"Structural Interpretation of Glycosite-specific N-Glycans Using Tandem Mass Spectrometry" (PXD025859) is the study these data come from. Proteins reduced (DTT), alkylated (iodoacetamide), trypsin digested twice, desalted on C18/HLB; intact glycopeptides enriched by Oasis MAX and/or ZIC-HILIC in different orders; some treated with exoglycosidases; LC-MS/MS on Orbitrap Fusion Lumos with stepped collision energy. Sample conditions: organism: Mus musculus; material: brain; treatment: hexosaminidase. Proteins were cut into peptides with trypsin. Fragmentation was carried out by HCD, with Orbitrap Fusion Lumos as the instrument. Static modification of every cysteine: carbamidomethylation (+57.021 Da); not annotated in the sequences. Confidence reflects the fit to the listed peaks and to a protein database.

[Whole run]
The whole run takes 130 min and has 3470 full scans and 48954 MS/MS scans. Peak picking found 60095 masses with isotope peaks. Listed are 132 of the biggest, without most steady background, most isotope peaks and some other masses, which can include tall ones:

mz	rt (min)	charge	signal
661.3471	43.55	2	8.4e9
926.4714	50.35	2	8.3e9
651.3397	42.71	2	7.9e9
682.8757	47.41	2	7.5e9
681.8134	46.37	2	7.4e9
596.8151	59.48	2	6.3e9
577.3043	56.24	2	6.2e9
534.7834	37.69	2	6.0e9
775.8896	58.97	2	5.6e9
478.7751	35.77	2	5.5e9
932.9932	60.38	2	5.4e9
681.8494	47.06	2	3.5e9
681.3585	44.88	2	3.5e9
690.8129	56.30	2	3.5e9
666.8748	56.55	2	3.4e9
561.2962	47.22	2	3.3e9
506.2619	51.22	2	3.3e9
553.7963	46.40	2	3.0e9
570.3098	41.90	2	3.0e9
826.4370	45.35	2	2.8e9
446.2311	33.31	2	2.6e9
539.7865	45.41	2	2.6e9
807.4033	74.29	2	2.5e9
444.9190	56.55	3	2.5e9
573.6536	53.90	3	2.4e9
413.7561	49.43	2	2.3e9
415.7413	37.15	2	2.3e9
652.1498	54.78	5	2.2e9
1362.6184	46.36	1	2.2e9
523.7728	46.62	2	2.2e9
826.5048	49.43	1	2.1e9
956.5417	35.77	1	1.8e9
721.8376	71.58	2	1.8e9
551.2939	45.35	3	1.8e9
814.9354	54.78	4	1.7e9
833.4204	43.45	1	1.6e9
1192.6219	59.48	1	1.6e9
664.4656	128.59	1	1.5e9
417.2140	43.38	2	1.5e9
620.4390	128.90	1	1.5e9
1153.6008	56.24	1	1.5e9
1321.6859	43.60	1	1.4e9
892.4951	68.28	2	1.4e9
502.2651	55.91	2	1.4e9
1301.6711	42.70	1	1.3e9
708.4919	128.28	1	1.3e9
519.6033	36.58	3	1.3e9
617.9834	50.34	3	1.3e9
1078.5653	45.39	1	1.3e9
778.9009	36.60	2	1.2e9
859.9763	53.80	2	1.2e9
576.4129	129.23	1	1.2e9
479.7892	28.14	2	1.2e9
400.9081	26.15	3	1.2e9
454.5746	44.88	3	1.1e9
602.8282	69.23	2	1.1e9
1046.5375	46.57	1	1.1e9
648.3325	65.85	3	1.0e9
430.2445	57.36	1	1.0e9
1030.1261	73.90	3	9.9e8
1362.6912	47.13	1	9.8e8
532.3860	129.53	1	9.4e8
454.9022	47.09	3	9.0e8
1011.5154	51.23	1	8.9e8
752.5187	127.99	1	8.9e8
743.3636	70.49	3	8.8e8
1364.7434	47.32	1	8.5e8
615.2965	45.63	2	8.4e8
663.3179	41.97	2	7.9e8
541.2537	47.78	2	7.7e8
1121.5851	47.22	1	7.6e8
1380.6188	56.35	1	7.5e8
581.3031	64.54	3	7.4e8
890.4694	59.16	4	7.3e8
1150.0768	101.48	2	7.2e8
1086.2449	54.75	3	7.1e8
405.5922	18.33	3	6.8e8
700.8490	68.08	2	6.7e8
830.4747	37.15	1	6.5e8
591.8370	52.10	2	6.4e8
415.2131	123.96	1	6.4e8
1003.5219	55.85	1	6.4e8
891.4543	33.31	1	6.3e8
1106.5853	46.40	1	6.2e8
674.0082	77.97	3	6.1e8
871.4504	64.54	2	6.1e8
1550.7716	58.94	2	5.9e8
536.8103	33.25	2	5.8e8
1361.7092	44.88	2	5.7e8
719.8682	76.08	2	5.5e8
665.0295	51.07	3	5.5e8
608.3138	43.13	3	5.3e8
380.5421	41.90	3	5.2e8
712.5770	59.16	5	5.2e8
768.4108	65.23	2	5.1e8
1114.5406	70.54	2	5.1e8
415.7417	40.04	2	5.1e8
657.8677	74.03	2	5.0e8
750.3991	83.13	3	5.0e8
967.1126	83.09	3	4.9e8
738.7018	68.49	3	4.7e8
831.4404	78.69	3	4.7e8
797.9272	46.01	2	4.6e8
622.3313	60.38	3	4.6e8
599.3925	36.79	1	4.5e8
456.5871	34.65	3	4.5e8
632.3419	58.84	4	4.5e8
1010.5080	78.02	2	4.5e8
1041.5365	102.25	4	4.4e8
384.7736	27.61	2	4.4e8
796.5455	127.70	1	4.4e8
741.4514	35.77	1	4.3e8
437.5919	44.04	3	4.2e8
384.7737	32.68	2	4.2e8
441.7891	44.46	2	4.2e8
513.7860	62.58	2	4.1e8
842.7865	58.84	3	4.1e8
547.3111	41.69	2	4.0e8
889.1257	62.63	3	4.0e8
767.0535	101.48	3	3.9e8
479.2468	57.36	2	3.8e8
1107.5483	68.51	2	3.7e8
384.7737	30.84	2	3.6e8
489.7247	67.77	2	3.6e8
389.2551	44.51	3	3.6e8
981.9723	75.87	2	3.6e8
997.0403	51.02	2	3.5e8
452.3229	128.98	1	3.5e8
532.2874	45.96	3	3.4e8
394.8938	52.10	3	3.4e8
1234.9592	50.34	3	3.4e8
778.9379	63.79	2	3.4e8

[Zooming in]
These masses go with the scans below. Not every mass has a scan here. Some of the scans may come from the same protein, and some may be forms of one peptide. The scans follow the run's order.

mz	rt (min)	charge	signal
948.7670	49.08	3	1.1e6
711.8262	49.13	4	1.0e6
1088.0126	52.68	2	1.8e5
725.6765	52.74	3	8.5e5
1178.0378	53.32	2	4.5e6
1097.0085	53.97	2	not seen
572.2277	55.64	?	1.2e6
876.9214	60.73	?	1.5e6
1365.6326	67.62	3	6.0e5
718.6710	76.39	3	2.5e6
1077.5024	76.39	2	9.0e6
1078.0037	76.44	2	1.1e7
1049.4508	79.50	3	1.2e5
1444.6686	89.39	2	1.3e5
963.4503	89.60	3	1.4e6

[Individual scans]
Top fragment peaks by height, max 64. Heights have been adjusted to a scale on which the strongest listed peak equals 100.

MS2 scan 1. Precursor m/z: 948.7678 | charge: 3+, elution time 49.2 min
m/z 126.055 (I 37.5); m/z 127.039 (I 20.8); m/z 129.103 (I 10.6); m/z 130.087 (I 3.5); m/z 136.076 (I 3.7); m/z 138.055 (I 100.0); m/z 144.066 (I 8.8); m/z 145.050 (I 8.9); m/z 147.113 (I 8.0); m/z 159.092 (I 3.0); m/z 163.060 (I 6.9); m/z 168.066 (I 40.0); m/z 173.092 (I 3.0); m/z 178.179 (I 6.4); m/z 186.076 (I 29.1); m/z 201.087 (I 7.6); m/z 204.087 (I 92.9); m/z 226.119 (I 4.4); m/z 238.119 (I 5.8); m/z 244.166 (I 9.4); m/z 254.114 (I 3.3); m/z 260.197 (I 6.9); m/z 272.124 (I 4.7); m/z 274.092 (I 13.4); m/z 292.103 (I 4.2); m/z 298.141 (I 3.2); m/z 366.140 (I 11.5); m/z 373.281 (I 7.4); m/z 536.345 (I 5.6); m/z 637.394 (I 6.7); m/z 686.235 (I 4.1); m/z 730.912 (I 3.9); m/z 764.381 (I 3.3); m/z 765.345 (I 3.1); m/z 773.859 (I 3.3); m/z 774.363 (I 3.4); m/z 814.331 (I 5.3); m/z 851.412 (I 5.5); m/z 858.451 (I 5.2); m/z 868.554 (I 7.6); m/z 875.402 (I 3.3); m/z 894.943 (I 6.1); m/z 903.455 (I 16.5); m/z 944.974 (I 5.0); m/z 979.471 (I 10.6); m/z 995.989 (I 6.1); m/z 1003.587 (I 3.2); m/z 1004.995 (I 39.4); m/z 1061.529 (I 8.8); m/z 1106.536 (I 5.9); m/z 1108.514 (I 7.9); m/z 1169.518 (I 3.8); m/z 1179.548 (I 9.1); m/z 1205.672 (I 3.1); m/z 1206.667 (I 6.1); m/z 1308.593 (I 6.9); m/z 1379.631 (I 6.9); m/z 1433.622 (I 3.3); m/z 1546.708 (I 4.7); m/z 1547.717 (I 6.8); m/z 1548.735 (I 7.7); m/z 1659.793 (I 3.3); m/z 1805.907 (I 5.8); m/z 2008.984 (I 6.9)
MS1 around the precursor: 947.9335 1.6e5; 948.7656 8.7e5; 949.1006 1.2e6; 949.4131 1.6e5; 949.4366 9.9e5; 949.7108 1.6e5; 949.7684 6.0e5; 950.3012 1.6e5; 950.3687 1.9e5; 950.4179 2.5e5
Explained peaks: 129.10 (y1-H2O+), 130.09 (y1-NH3+), 136.08 (imm. Y), 138.06 (ox HexNAc fragment), 144.07 (ox HexNAc fragment), 147.11 (y1+), 159.09 (imm. W), 168.07 (ox HexNAc-2H2O), 186.08 (ox HexNAc-H2O), 204.09 (ox HexNAc), 260.20 (y2+), 366.14 (ox HexHexNAc), 373.28 (y3+), 536.35 (y4+), 637.39 (y5+), 686.24 (b5+), 765.35 (b12-NH3++), 773.86 (b12++), 774.36 (b12++ isotope), 814.33 (b6+), 903.46 (Y0++), 1005.00 (Y1++), 1106.54 (Y2++), 1169.52 (b9+), 1433.62 (b11+), 1546.71 (b12+), 1547.72 (b12+ isotope), 1659.79 (b13+), 1805.91 (Y0+), 2008.98 (Y1+)
Top candidate: WSCDHKQNITYLLK plus an N-glycan near 1038 Da; its composition is open, 90%

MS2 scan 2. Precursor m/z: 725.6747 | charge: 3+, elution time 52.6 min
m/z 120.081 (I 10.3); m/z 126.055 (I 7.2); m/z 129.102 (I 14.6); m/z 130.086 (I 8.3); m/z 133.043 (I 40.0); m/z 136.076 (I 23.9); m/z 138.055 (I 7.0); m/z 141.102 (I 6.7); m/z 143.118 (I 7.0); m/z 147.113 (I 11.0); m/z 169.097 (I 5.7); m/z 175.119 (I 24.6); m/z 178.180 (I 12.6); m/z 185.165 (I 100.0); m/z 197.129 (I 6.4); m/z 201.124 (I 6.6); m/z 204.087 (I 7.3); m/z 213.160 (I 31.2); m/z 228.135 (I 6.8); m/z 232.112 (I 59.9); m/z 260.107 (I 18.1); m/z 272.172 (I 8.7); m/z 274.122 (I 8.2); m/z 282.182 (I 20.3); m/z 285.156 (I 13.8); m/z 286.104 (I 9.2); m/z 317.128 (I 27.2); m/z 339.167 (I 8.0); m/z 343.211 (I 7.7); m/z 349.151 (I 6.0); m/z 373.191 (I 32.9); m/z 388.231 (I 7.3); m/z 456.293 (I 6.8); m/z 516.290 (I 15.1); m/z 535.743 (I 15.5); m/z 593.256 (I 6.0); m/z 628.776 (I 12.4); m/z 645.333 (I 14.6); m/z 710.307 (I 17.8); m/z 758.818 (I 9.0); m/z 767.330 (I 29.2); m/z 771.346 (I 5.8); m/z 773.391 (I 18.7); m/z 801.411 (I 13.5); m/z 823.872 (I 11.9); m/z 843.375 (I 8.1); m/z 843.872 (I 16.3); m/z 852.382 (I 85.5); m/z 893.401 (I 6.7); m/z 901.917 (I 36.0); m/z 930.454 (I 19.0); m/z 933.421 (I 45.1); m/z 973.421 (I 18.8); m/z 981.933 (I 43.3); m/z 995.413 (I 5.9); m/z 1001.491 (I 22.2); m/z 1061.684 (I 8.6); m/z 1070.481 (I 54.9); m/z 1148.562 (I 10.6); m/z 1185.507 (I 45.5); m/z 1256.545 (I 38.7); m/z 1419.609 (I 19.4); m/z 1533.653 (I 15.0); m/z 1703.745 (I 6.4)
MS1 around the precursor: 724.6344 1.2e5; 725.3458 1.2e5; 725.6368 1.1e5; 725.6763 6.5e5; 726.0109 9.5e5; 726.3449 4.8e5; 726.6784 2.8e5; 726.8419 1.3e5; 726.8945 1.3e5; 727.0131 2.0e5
Explained peaks: 133.04 (imm. C(cam)), 136.08 (imm. Y), 175.12 (y1+), 185.17 (a2+), 213.16 (b2+), 228.14 (internal LN), 232.11 (internal CV-CO), 260.11 (internal CV), 274.12 (internal IC), 285.16 (internal GLN), 317.13 (internal CVG), 349.15 (internal NYA), 373.19 (b3+), 388.23 (y3+), 516.29 (y4+), 535.74 (y8++), 593.26 (y9++), 628.78 (y10++), 645.33 (y5+), 710.31 (y11++), 758.82 (y12-NH3++), 767.33 (y12++), 773.39 (y6+), 823.87 (y13++), 843.38 (y14-H2O++), 843.87 (y14-NH3++), 852.38 (y14++), 893.40 (y15-NH3++), 901.92 (y15++), 933.42 (y7+), 973.42 (y16-NH3++), 981.93 (y16++), 1070.48 (y8+), 1185.51 (y9+), 1256.55 (y10+), 1419.61 (y11+), 1533.65 (y12+), 1703.75 (y14+)
Top candidate: VICVGLNYADHCQEQNVR, 99%

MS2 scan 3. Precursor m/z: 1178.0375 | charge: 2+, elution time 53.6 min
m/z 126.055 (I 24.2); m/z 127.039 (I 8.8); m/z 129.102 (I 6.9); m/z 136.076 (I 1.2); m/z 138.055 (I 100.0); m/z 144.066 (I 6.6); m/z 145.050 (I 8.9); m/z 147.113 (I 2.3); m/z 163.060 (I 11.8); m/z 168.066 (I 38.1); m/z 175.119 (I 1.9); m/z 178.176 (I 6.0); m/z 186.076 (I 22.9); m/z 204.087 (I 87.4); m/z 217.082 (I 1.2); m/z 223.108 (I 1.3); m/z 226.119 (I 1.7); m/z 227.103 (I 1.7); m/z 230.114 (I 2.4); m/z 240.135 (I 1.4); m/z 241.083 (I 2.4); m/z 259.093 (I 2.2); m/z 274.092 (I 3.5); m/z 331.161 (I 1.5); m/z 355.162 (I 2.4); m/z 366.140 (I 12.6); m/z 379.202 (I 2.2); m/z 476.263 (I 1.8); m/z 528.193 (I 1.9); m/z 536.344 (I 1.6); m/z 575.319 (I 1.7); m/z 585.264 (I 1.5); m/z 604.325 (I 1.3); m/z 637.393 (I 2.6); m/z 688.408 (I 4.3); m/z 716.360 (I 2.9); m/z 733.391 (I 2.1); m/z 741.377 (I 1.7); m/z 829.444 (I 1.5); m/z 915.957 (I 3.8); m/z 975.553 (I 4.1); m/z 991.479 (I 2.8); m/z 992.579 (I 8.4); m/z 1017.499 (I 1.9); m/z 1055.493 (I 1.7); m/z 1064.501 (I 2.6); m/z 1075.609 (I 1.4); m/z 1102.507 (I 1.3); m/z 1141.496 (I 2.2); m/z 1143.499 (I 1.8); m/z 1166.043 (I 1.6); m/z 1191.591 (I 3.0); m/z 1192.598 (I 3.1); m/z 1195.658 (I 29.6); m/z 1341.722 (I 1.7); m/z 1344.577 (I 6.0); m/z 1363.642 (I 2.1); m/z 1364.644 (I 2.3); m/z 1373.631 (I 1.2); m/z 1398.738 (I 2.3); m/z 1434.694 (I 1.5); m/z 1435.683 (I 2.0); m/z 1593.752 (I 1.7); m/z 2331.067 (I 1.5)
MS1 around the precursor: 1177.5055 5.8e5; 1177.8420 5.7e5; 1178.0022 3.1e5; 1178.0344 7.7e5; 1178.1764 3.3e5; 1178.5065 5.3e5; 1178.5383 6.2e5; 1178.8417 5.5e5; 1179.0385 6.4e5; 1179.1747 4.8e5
Explained peaks: 129.10 (y1-H2O+), 136.08 (imm. Y), 138.06 (ox HexNAc fragment), 144.07 (ox HexNAc fragment), 147.11 (y1+), 168.07 (ox HexNAc-2H2O), 186.08 (ox HexNAc-H2O), 204.09 (ox HexNAc), 366.14 (ox HexHexNAc), 528.19 (ox Hex2HexNAc), 536.34 (y4+), 637.39 (y5+), 716.36 (b6-NH3+), 733.39 (b6+), 829.44 (b7-NH3+), 992.58 (Y0+), 1195.66 (Y1+), 1341.72 (Y1+Fuc+), 1398.74 (Y2+)
Top candidate: QN(HexNAc2Hex5Fuc1)ITYLLK, 90%

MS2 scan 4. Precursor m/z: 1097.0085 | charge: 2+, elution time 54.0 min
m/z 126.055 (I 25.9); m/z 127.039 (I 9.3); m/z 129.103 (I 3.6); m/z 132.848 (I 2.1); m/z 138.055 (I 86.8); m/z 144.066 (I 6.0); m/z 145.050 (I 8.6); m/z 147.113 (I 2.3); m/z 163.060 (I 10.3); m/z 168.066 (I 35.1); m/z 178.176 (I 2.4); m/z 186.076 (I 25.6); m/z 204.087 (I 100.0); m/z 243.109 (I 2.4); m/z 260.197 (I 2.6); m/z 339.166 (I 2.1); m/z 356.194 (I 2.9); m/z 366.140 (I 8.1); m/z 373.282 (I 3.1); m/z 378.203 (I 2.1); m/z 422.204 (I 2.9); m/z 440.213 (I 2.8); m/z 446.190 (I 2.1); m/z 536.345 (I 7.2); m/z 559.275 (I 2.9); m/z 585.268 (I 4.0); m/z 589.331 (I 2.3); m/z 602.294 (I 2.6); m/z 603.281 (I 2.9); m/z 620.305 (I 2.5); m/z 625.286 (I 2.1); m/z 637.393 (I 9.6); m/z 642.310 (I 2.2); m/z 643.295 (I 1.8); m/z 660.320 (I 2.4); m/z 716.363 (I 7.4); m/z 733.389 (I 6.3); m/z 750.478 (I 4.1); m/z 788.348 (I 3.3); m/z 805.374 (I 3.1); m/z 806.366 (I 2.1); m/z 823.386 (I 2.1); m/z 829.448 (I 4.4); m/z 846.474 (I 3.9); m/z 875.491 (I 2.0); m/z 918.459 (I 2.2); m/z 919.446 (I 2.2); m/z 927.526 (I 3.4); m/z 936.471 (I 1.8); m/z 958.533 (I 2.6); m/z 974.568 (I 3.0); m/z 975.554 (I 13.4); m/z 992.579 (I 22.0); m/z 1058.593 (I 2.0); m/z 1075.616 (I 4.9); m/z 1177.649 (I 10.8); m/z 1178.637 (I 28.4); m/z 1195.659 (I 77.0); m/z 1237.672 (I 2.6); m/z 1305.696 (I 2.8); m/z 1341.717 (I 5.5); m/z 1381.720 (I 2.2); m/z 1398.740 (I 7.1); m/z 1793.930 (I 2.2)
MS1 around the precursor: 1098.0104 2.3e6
Explained peaks: 129.10 (y1-H2O+), 138.06 (ox HexNAc fragment), 144.07 (ox HexNAc fragment), 147.11 (y1+), 168.07 (ox HexNAc-2H2O), 186.08 (ox HexNAc-H2O), 204.09 (ox HexNAc), 243.11 (b2+), 260.20 (y2+), 339.17 (b3-NH3+), 356.19 (b3+), 366.14 (ox HexHexNAc), 373.28 (y3+), 378.20 (internal ITY), 440.21 (b4-NH3+), 536.35 (y4+), 602.29 (b5-H2O+), 603.28 (b5-NH3+), 620.31 (b5+), 637.39 (y5+), 716.36 (b6-NH3+), 733.39 (b6+), 750.48 (y6+), 829.45 (b7-NH3+), 846.47 (b7+), 992.58 (Y0+), 1195.66 (Y1+), 1341.72 (Y1+Fuc+), 1398.74 (Y2+)
Top candidate: QN(HexNAc2Hex4Fuc1)ITYLLK, 90%

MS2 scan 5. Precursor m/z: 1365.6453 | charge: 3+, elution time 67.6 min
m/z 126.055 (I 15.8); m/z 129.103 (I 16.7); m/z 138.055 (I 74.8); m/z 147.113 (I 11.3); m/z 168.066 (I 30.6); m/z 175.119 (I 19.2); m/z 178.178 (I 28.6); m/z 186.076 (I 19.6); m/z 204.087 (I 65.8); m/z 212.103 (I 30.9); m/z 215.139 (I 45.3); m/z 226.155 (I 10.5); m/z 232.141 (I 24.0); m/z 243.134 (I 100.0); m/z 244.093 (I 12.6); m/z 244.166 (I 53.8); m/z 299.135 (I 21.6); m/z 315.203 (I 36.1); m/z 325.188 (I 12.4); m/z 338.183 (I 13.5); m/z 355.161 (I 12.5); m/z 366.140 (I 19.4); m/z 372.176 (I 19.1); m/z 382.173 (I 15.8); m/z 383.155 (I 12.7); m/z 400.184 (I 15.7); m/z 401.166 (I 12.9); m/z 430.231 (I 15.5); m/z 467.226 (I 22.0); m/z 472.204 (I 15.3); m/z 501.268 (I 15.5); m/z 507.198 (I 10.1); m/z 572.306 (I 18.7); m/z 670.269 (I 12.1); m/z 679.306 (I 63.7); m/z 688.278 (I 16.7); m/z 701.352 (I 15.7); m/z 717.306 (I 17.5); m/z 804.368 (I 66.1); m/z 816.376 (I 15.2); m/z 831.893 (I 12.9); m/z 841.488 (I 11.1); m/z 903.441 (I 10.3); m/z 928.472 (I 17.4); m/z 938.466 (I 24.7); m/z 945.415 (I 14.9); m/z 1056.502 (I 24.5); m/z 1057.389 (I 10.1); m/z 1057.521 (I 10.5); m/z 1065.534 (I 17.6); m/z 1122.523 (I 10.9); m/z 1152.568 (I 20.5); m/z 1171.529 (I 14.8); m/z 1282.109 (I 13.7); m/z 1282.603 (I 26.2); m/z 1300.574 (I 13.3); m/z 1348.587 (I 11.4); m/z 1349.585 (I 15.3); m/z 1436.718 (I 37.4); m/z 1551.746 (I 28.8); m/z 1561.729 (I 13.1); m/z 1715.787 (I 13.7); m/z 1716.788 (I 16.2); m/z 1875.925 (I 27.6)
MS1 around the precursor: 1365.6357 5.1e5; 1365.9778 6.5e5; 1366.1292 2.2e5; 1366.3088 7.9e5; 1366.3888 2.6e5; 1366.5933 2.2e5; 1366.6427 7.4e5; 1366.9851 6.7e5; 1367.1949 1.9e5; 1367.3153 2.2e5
Explained peaks: 129.10 (y1-H2O+), 147.11 (y1+), 215.14 (a2+), 226.16 (y2-H2O+), 243.13 (b2+), 244.17 (y2+), 299.14 (internal PNS), 315.20 (y3+), 325.19 (internal LPN), 338.18 (internal LSH), 355.16 (internal ADAP), 400.18 (internal PNST), 401.17 (internal PSSE), 430.23 (y4+), 472.20 (internal PSSEA), 501.27 (y5+), 572.31 (y6+), 701.35 (y7+), 831.89 (y16-NH3++), 928.47 (y9+), 938.47 (y18++), 1065.53 (y10+), 1152.57 (y11+), 1282.11 (y25++), 1282.60 (y25++ isotope), 1436.72 (y14+), 1551.75 (y15+), 1875.93 (y18+)
Top candidate: IELPNSTSTEVEMTPSSEASEPVQN(deam)GNLSHNIEAADAPK, 90%

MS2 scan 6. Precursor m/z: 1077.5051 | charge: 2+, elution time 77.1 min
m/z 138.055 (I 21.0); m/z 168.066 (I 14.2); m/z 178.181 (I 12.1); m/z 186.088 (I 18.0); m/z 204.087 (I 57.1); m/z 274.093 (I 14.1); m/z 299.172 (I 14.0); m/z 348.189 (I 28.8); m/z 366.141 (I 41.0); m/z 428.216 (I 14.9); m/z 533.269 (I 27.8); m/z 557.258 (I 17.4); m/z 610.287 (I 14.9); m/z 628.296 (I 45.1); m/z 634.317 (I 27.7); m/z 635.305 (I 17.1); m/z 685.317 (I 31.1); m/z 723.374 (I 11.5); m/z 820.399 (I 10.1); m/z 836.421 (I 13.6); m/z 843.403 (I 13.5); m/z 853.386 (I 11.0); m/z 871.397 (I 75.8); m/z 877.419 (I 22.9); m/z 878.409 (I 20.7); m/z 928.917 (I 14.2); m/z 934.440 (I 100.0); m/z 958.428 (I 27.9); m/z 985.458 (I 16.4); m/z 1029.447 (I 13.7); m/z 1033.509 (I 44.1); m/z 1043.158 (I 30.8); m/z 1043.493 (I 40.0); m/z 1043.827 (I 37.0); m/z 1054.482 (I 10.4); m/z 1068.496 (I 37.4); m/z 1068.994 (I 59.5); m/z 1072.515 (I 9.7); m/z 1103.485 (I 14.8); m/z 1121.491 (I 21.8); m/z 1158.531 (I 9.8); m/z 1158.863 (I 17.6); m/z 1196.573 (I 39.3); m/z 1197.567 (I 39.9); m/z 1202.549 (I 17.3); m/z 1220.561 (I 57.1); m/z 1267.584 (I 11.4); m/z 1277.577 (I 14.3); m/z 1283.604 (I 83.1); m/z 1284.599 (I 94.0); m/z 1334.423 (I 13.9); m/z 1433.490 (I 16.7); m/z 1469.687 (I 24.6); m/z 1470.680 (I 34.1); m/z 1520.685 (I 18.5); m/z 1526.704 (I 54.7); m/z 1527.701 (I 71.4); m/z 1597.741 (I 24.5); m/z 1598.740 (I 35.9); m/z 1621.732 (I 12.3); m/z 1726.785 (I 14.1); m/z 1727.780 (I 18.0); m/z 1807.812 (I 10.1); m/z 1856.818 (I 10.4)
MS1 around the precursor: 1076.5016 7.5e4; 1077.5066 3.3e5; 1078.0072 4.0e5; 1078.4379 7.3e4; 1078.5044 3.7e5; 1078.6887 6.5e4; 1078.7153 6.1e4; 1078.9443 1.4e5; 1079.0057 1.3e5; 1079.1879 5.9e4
Explained peaks: 186.09 (b2+), 299.17 (b3+), 348.19 (y4+), 428.22 (b4+), 533.27 (y6+), 557.26 (b5+), 610.29 (b6-H2O+), 628.30 (b6+), 634.32 (y7+), 685.32 (b7+), 820.40 (y8+), 843.40 (a8+), 853.39 (b8-H2O+), 871.40 (b8+), 877.42 (y9+), 934.44 (y10+), 958.43 (b9+), 1033.51 (y11+), 1068.50 (prec-H2O++), 1068.99 (prec-NH3++), 1103.49 (b10-H2O+), 1121.49 (b10+), 1196.57 (y12+), 1197.57 (y12+ isotope), 1202.55 (b11-H2O+), 1220.56 (b11+), 1277.58 (b12+), 1283.60 (y13+), 1284.60 (y13+ isotope), 1469.69 (y14+), 1470.68 (y14+ isotope), 1520.69 (b14+), 1526.70 (y15+), 1527.70 (y15+ isotope), 1597.74 (y16+), 1598.74 (y16+ isotope), 1621.73 (b15+), 1726.79 (y17+), 1727.78 (y17+ isotope)
Top candidate: GQIEEAGWSYVGGWTGQGGSK, 99%

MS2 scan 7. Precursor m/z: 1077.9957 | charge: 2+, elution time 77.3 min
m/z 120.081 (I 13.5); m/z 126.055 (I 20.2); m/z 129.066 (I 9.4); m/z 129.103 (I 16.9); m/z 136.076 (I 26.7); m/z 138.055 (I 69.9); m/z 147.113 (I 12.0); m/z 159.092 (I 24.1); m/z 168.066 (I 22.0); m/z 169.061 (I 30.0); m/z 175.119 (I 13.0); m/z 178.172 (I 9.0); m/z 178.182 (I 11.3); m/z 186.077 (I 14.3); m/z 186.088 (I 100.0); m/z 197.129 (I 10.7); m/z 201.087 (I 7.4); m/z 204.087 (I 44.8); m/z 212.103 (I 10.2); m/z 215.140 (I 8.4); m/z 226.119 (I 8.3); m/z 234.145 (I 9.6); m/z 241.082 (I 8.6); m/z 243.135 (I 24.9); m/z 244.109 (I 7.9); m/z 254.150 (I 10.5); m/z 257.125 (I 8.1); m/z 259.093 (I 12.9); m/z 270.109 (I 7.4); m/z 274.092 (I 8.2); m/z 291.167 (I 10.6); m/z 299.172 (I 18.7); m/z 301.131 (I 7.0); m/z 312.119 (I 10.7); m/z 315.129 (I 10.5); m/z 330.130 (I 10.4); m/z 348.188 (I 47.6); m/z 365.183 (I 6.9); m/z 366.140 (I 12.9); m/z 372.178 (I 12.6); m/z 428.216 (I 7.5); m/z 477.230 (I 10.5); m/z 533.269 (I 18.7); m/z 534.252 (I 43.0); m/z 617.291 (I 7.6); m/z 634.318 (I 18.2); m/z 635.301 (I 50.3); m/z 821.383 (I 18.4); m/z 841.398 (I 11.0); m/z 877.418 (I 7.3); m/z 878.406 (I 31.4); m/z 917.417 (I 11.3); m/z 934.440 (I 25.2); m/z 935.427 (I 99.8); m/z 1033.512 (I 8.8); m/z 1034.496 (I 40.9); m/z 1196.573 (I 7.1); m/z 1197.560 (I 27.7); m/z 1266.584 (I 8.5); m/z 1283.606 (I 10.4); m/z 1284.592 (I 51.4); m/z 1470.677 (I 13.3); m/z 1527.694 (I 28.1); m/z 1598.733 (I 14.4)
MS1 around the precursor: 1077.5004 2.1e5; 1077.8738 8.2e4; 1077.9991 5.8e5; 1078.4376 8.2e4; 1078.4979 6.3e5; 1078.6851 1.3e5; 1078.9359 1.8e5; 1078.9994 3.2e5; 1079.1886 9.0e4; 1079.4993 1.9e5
Against scan 6, the neutral mass is about 0.98 Da heavier. Shared peaks include scan 6's b2+, b3+, b4+ and y4+. Shifted by that mass: scan 6's y6+ to 534.25, y7+ to 635.30, y8+ to 821.38, y9+ to 878.41, y10+ to 935.43.
Explained peaks: 129.07 (internal AG), 129.10 (y1-H2O+), 136.08 (imm. Y), 147.11 (y1+), 159.09 (imm. W), 169.06 (b2-NH3+), 186.09 (b2+), 201.09 (internal EA), 215.14 (internal IE-CO), 234.15 (y2+), 241.08 (internal EE-H2O), 243.14 (internal IE), 244.11 (internal GW), 259.09 (internal EE), 291.17 (y3+), 299.17 (b3+), 301.13 (internal GGW), 312.12 (internal EEA-H2O), 330.13 (internal EEA), 348.19 (y4+), 372.18 (internal IEE), 428.22 (b4+), 477.23 (y5+), 534.25 (y6+), 617.29 (y7-H2O+), 635.30 (y7+), 821.38 (y8+), 878.41 (y9+), 917.42 (y10-H2O+), 935.43 (y10+), 1034.50 (y11+), 1197.56 (y12+), 1266.58 (y13-H2O+), 1284.59 (y13+), 1470.68 (y14+), 1527.69 (y15+), 1598.73 (y16+)
Top candidate: GQIEEAGWSYVGGWTGQ(deam)GGSK, 99%

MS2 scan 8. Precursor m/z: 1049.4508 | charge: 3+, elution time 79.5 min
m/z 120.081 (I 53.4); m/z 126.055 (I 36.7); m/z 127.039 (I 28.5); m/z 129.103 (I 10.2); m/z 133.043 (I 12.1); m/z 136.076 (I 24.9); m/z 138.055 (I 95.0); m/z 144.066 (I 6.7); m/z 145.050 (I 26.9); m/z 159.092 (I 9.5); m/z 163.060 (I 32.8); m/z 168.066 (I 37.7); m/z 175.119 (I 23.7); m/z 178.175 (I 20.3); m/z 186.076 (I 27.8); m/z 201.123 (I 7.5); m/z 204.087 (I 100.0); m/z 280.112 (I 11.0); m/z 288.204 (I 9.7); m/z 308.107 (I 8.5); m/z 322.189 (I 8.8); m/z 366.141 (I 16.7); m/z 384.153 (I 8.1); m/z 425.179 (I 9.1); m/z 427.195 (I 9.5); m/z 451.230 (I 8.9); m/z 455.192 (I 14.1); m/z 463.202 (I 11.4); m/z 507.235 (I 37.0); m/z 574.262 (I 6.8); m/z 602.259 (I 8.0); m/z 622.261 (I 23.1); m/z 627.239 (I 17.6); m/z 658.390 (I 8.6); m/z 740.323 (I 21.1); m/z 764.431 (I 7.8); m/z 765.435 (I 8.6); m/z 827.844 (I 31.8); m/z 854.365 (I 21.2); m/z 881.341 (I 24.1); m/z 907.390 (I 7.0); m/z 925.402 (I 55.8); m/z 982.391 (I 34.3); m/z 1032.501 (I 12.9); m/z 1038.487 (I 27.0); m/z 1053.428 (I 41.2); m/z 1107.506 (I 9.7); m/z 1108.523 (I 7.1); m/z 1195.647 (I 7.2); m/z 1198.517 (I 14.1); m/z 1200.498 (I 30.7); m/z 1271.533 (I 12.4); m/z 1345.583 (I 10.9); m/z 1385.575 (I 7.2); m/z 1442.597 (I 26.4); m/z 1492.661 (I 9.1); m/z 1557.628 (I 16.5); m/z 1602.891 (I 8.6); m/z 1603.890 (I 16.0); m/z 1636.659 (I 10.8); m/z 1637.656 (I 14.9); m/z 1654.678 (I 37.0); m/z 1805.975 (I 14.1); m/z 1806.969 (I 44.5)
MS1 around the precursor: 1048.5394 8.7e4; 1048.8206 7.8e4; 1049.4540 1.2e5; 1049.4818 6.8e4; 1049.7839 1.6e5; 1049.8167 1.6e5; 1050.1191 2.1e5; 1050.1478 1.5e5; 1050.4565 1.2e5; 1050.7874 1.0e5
Explained peaks: no ion series assigned
Top candidate: unidentified

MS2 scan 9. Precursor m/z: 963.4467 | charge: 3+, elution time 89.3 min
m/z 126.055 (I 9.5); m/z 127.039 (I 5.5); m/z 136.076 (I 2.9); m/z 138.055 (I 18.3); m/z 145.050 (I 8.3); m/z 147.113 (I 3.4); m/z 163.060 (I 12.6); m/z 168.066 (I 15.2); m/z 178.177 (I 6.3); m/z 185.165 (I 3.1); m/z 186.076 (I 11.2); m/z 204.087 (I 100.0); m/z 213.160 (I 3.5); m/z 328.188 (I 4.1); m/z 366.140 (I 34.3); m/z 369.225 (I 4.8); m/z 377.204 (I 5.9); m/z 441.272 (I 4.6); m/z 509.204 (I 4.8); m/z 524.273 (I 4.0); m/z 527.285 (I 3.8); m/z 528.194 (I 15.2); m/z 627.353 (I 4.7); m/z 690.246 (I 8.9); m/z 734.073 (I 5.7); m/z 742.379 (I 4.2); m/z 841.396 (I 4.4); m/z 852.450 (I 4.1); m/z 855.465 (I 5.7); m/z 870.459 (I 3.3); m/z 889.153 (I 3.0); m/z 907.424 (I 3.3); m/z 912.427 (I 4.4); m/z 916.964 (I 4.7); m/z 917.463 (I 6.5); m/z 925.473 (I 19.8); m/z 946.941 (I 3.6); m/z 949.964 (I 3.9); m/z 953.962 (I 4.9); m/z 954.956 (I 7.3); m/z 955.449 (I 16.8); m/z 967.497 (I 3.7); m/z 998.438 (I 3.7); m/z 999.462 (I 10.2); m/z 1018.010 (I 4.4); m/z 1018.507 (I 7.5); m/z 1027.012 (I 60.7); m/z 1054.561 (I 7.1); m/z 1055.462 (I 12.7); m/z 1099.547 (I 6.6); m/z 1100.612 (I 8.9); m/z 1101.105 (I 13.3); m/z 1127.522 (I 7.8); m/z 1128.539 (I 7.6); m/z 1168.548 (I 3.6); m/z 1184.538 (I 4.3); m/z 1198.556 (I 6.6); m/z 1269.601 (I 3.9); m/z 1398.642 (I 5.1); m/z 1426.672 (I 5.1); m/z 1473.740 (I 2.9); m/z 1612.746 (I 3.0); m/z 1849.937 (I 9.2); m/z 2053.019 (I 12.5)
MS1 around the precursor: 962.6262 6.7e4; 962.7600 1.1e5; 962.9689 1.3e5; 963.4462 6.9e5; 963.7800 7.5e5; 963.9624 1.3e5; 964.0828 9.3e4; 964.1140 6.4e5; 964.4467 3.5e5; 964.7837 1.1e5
Explained peaks: 138.06 (ox HexNAc fragment), 147.11 (y1+), 168.07 (ox HexNAc-2H2O), 185.17 (a2+), 186.08 (ox HexNAc-H2O), 204.09 (ox HexNAc), 213.16 (b2+), 328.19 (b3+), 366.14 (ox HexHexNAc), 377.20 (y3+), 441.27 (b4+), 524.27 (y4+), 528.19 (ox Hex2HexNAc), 627.35 (b5+), 742.38 (b6+), 855.47 (b7+), 907.42 (y8-NH3+), 925.47 (Y0++), 1027.01 (Y1++), 1054.56 (b9+), 1473.74 (b13+), 1849.94 (Y0+), 2053.02 (Y1+)
Top candidate: VIDLWDLAQSAN(HexNAc2Hex3Fuc1)FTEK, 90%

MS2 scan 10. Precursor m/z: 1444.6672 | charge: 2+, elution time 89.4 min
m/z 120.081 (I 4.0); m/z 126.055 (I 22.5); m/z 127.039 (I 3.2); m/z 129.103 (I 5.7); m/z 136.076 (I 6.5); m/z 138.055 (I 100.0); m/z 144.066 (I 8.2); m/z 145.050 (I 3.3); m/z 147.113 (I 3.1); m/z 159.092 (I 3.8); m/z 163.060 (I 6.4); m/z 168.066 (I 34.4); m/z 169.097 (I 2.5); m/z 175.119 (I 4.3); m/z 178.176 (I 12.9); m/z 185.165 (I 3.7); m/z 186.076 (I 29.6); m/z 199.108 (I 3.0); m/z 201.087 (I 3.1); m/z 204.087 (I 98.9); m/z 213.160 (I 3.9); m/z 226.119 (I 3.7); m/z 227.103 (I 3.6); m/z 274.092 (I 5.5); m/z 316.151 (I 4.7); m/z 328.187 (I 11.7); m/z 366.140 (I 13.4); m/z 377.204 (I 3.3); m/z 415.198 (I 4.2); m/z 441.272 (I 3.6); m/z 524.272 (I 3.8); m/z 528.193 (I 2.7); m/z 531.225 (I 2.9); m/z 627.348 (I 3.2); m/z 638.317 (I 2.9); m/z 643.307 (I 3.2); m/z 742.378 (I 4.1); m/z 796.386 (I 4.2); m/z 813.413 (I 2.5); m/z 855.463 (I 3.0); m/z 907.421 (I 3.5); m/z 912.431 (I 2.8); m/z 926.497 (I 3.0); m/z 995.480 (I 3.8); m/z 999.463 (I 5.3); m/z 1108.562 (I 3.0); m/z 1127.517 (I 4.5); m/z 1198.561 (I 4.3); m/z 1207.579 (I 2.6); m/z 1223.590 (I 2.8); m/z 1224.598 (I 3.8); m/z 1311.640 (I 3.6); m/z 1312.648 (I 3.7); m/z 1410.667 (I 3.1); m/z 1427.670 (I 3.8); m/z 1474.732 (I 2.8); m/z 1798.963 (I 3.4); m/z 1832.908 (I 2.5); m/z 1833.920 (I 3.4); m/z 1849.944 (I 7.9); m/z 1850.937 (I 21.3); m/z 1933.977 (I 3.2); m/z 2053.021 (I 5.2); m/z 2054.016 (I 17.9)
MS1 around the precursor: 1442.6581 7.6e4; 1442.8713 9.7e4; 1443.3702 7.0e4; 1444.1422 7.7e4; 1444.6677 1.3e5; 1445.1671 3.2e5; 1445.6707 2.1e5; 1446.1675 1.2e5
Explained peaks: 120.08 (imm. F), 129.10 (y1-H2O+), 138.06 (ox HexNAc fragment), 144.07 (ox HexNAc fragment), 147.11 (y1+), 159.09 (imm. W), 168.07 (ox HexNAc-2H2O), 185.17 (a2+), 186.08 (ox HexNAc-H2O), 204.09 (ox HexNAc), 213.16 (b2+), 328.19 (b3+), 366.14 (ox HexHexNAc), 377.20 (y3+), 415.20 (internal DLW), 441.27 (b4+), 524.27 (y4+), 528.19 (ox Hex2HexNAc), 627.35 (b5+), 638.32 (y5+), 742.38 (b6+), 796.39 (y7+), 855.46 (b7+), 907.42 (y8-NH3+), 926.50 (b8+), 995.48 (y9+), 1108.56 (y10+), 1223.59 (y11+), 1224.60 (y11+ isotope), 1849.94 (Y0+), 2053.02 (Y1+)
Top candidate: VIDLWDLAQSANFTEK with an N-glycan of about 1038 Da, composition not settled, 90%

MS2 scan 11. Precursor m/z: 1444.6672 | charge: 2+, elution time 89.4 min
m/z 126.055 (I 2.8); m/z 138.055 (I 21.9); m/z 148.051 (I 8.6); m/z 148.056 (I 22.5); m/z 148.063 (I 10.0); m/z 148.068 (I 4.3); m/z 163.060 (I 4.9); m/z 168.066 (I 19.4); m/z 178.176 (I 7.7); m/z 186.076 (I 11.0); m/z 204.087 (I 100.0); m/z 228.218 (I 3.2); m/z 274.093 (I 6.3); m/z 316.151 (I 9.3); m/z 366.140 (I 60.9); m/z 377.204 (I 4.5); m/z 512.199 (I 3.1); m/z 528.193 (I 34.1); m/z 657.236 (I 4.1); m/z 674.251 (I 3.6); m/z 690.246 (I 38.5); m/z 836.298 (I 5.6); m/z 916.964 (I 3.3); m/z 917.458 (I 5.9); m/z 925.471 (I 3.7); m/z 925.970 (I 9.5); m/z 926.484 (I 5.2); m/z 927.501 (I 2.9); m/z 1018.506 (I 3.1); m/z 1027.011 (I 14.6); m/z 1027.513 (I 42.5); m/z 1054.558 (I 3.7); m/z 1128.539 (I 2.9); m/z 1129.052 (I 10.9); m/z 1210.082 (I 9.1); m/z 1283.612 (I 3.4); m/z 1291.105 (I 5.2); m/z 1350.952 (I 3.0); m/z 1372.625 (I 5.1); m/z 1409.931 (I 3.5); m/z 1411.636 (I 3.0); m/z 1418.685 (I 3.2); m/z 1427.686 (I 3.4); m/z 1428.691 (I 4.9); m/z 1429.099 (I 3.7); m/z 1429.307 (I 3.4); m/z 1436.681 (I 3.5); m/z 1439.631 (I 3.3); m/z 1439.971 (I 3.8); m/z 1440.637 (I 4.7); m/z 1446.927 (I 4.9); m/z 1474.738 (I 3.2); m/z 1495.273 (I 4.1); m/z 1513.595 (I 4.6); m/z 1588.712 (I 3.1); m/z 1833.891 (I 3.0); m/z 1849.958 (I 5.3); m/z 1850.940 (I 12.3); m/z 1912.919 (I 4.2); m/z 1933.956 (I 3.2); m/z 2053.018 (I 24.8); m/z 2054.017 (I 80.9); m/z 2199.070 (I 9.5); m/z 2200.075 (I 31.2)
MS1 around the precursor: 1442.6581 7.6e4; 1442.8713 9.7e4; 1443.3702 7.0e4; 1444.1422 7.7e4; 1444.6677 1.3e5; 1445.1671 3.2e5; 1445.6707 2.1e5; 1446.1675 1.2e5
Explained peaks: 138.06 (ox HexNAc fragment), 168.07 (ox HexNAc-2H2O), 186.08 (ox HexNAc-H2O), 204.09 (ox HexNAc), 366.14 (ox HexHexNAc), 377.20 (y3+), 512.20 (ox HexHexNAcFuc), 528.19 (ox Hex2HexNAc), 925.47 (Y0++), 926.48 (b8+), 1027.01 (Y1++), 1054.56 (b9+), 1128.54 (Y2++), 1849.96 (Y0+), 2053.02 (Y1+), 2199.07 (Y1+Fuc+)
Top candidate: VIDLWDLAQSANFTEK plus an N-glycan near 1038 Da; its composition is open, 90%

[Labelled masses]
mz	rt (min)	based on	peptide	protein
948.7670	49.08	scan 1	WSCDHKQNITYLLK with an N-glycan of about 1038 Da, composition not settled	Omg
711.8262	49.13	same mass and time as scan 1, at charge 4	WSCDHKQNITYLLK with an N-glycan of about 1038 Da, composition not settled	Omg
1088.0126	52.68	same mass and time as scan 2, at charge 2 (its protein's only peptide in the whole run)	VICVGLNYADHCQEQNVR	Fahd2a (rests on one peptide)
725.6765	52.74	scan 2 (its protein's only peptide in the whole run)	VICVGLNYADHCQEQNVR	Fahd2a (rests on one peptide)
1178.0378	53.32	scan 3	QN(HexNAc2Hex5Fuc1)ITYLLK	Omg
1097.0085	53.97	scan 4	QN(HexNAc2Hex4Fuc1)ITYLLK	Omg
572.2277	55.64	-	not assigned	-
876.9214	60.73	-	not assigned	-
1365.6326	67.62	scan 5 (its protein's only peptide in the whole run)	IELPNSTSTEVEMTPSSEASEPVQN(deam)GNLSHNIEAADAPK	Slc24a2 (or a close relative) (rests on one peptide)
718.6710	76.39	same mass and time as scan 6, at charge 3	GQIEEAGWSYVGGWTGQGGSK	Pfkm
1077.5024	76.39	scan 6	GQIEEAGWSYVGGWTGQGGSK	Pfkm
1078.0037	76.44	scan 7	GQIEEAGWSYVGGWTGQ(deam)GGSK	Pfkm
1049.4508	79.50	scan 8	not assigned	-
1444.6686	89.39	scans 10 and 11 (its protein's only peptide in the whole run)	VIDLWDLAQSANFTEK, glycosylated (about 1038 Da of glycan, composition uncertain)	Lrpap1 (rests on one peptide)
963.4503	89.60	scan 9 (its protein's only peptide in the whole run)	VIDLWDLAQSAN(HexNAc2Hex3Fuc1)FTEK	Lrpap1 (rests on one peptide)

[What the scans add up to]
- Scans 1, 3 and 4: 2 peptides of Oligodendrocyte-myelin glycoprotein (Omg, Q63912). These scans cover residues 227-240 of its 440 residues.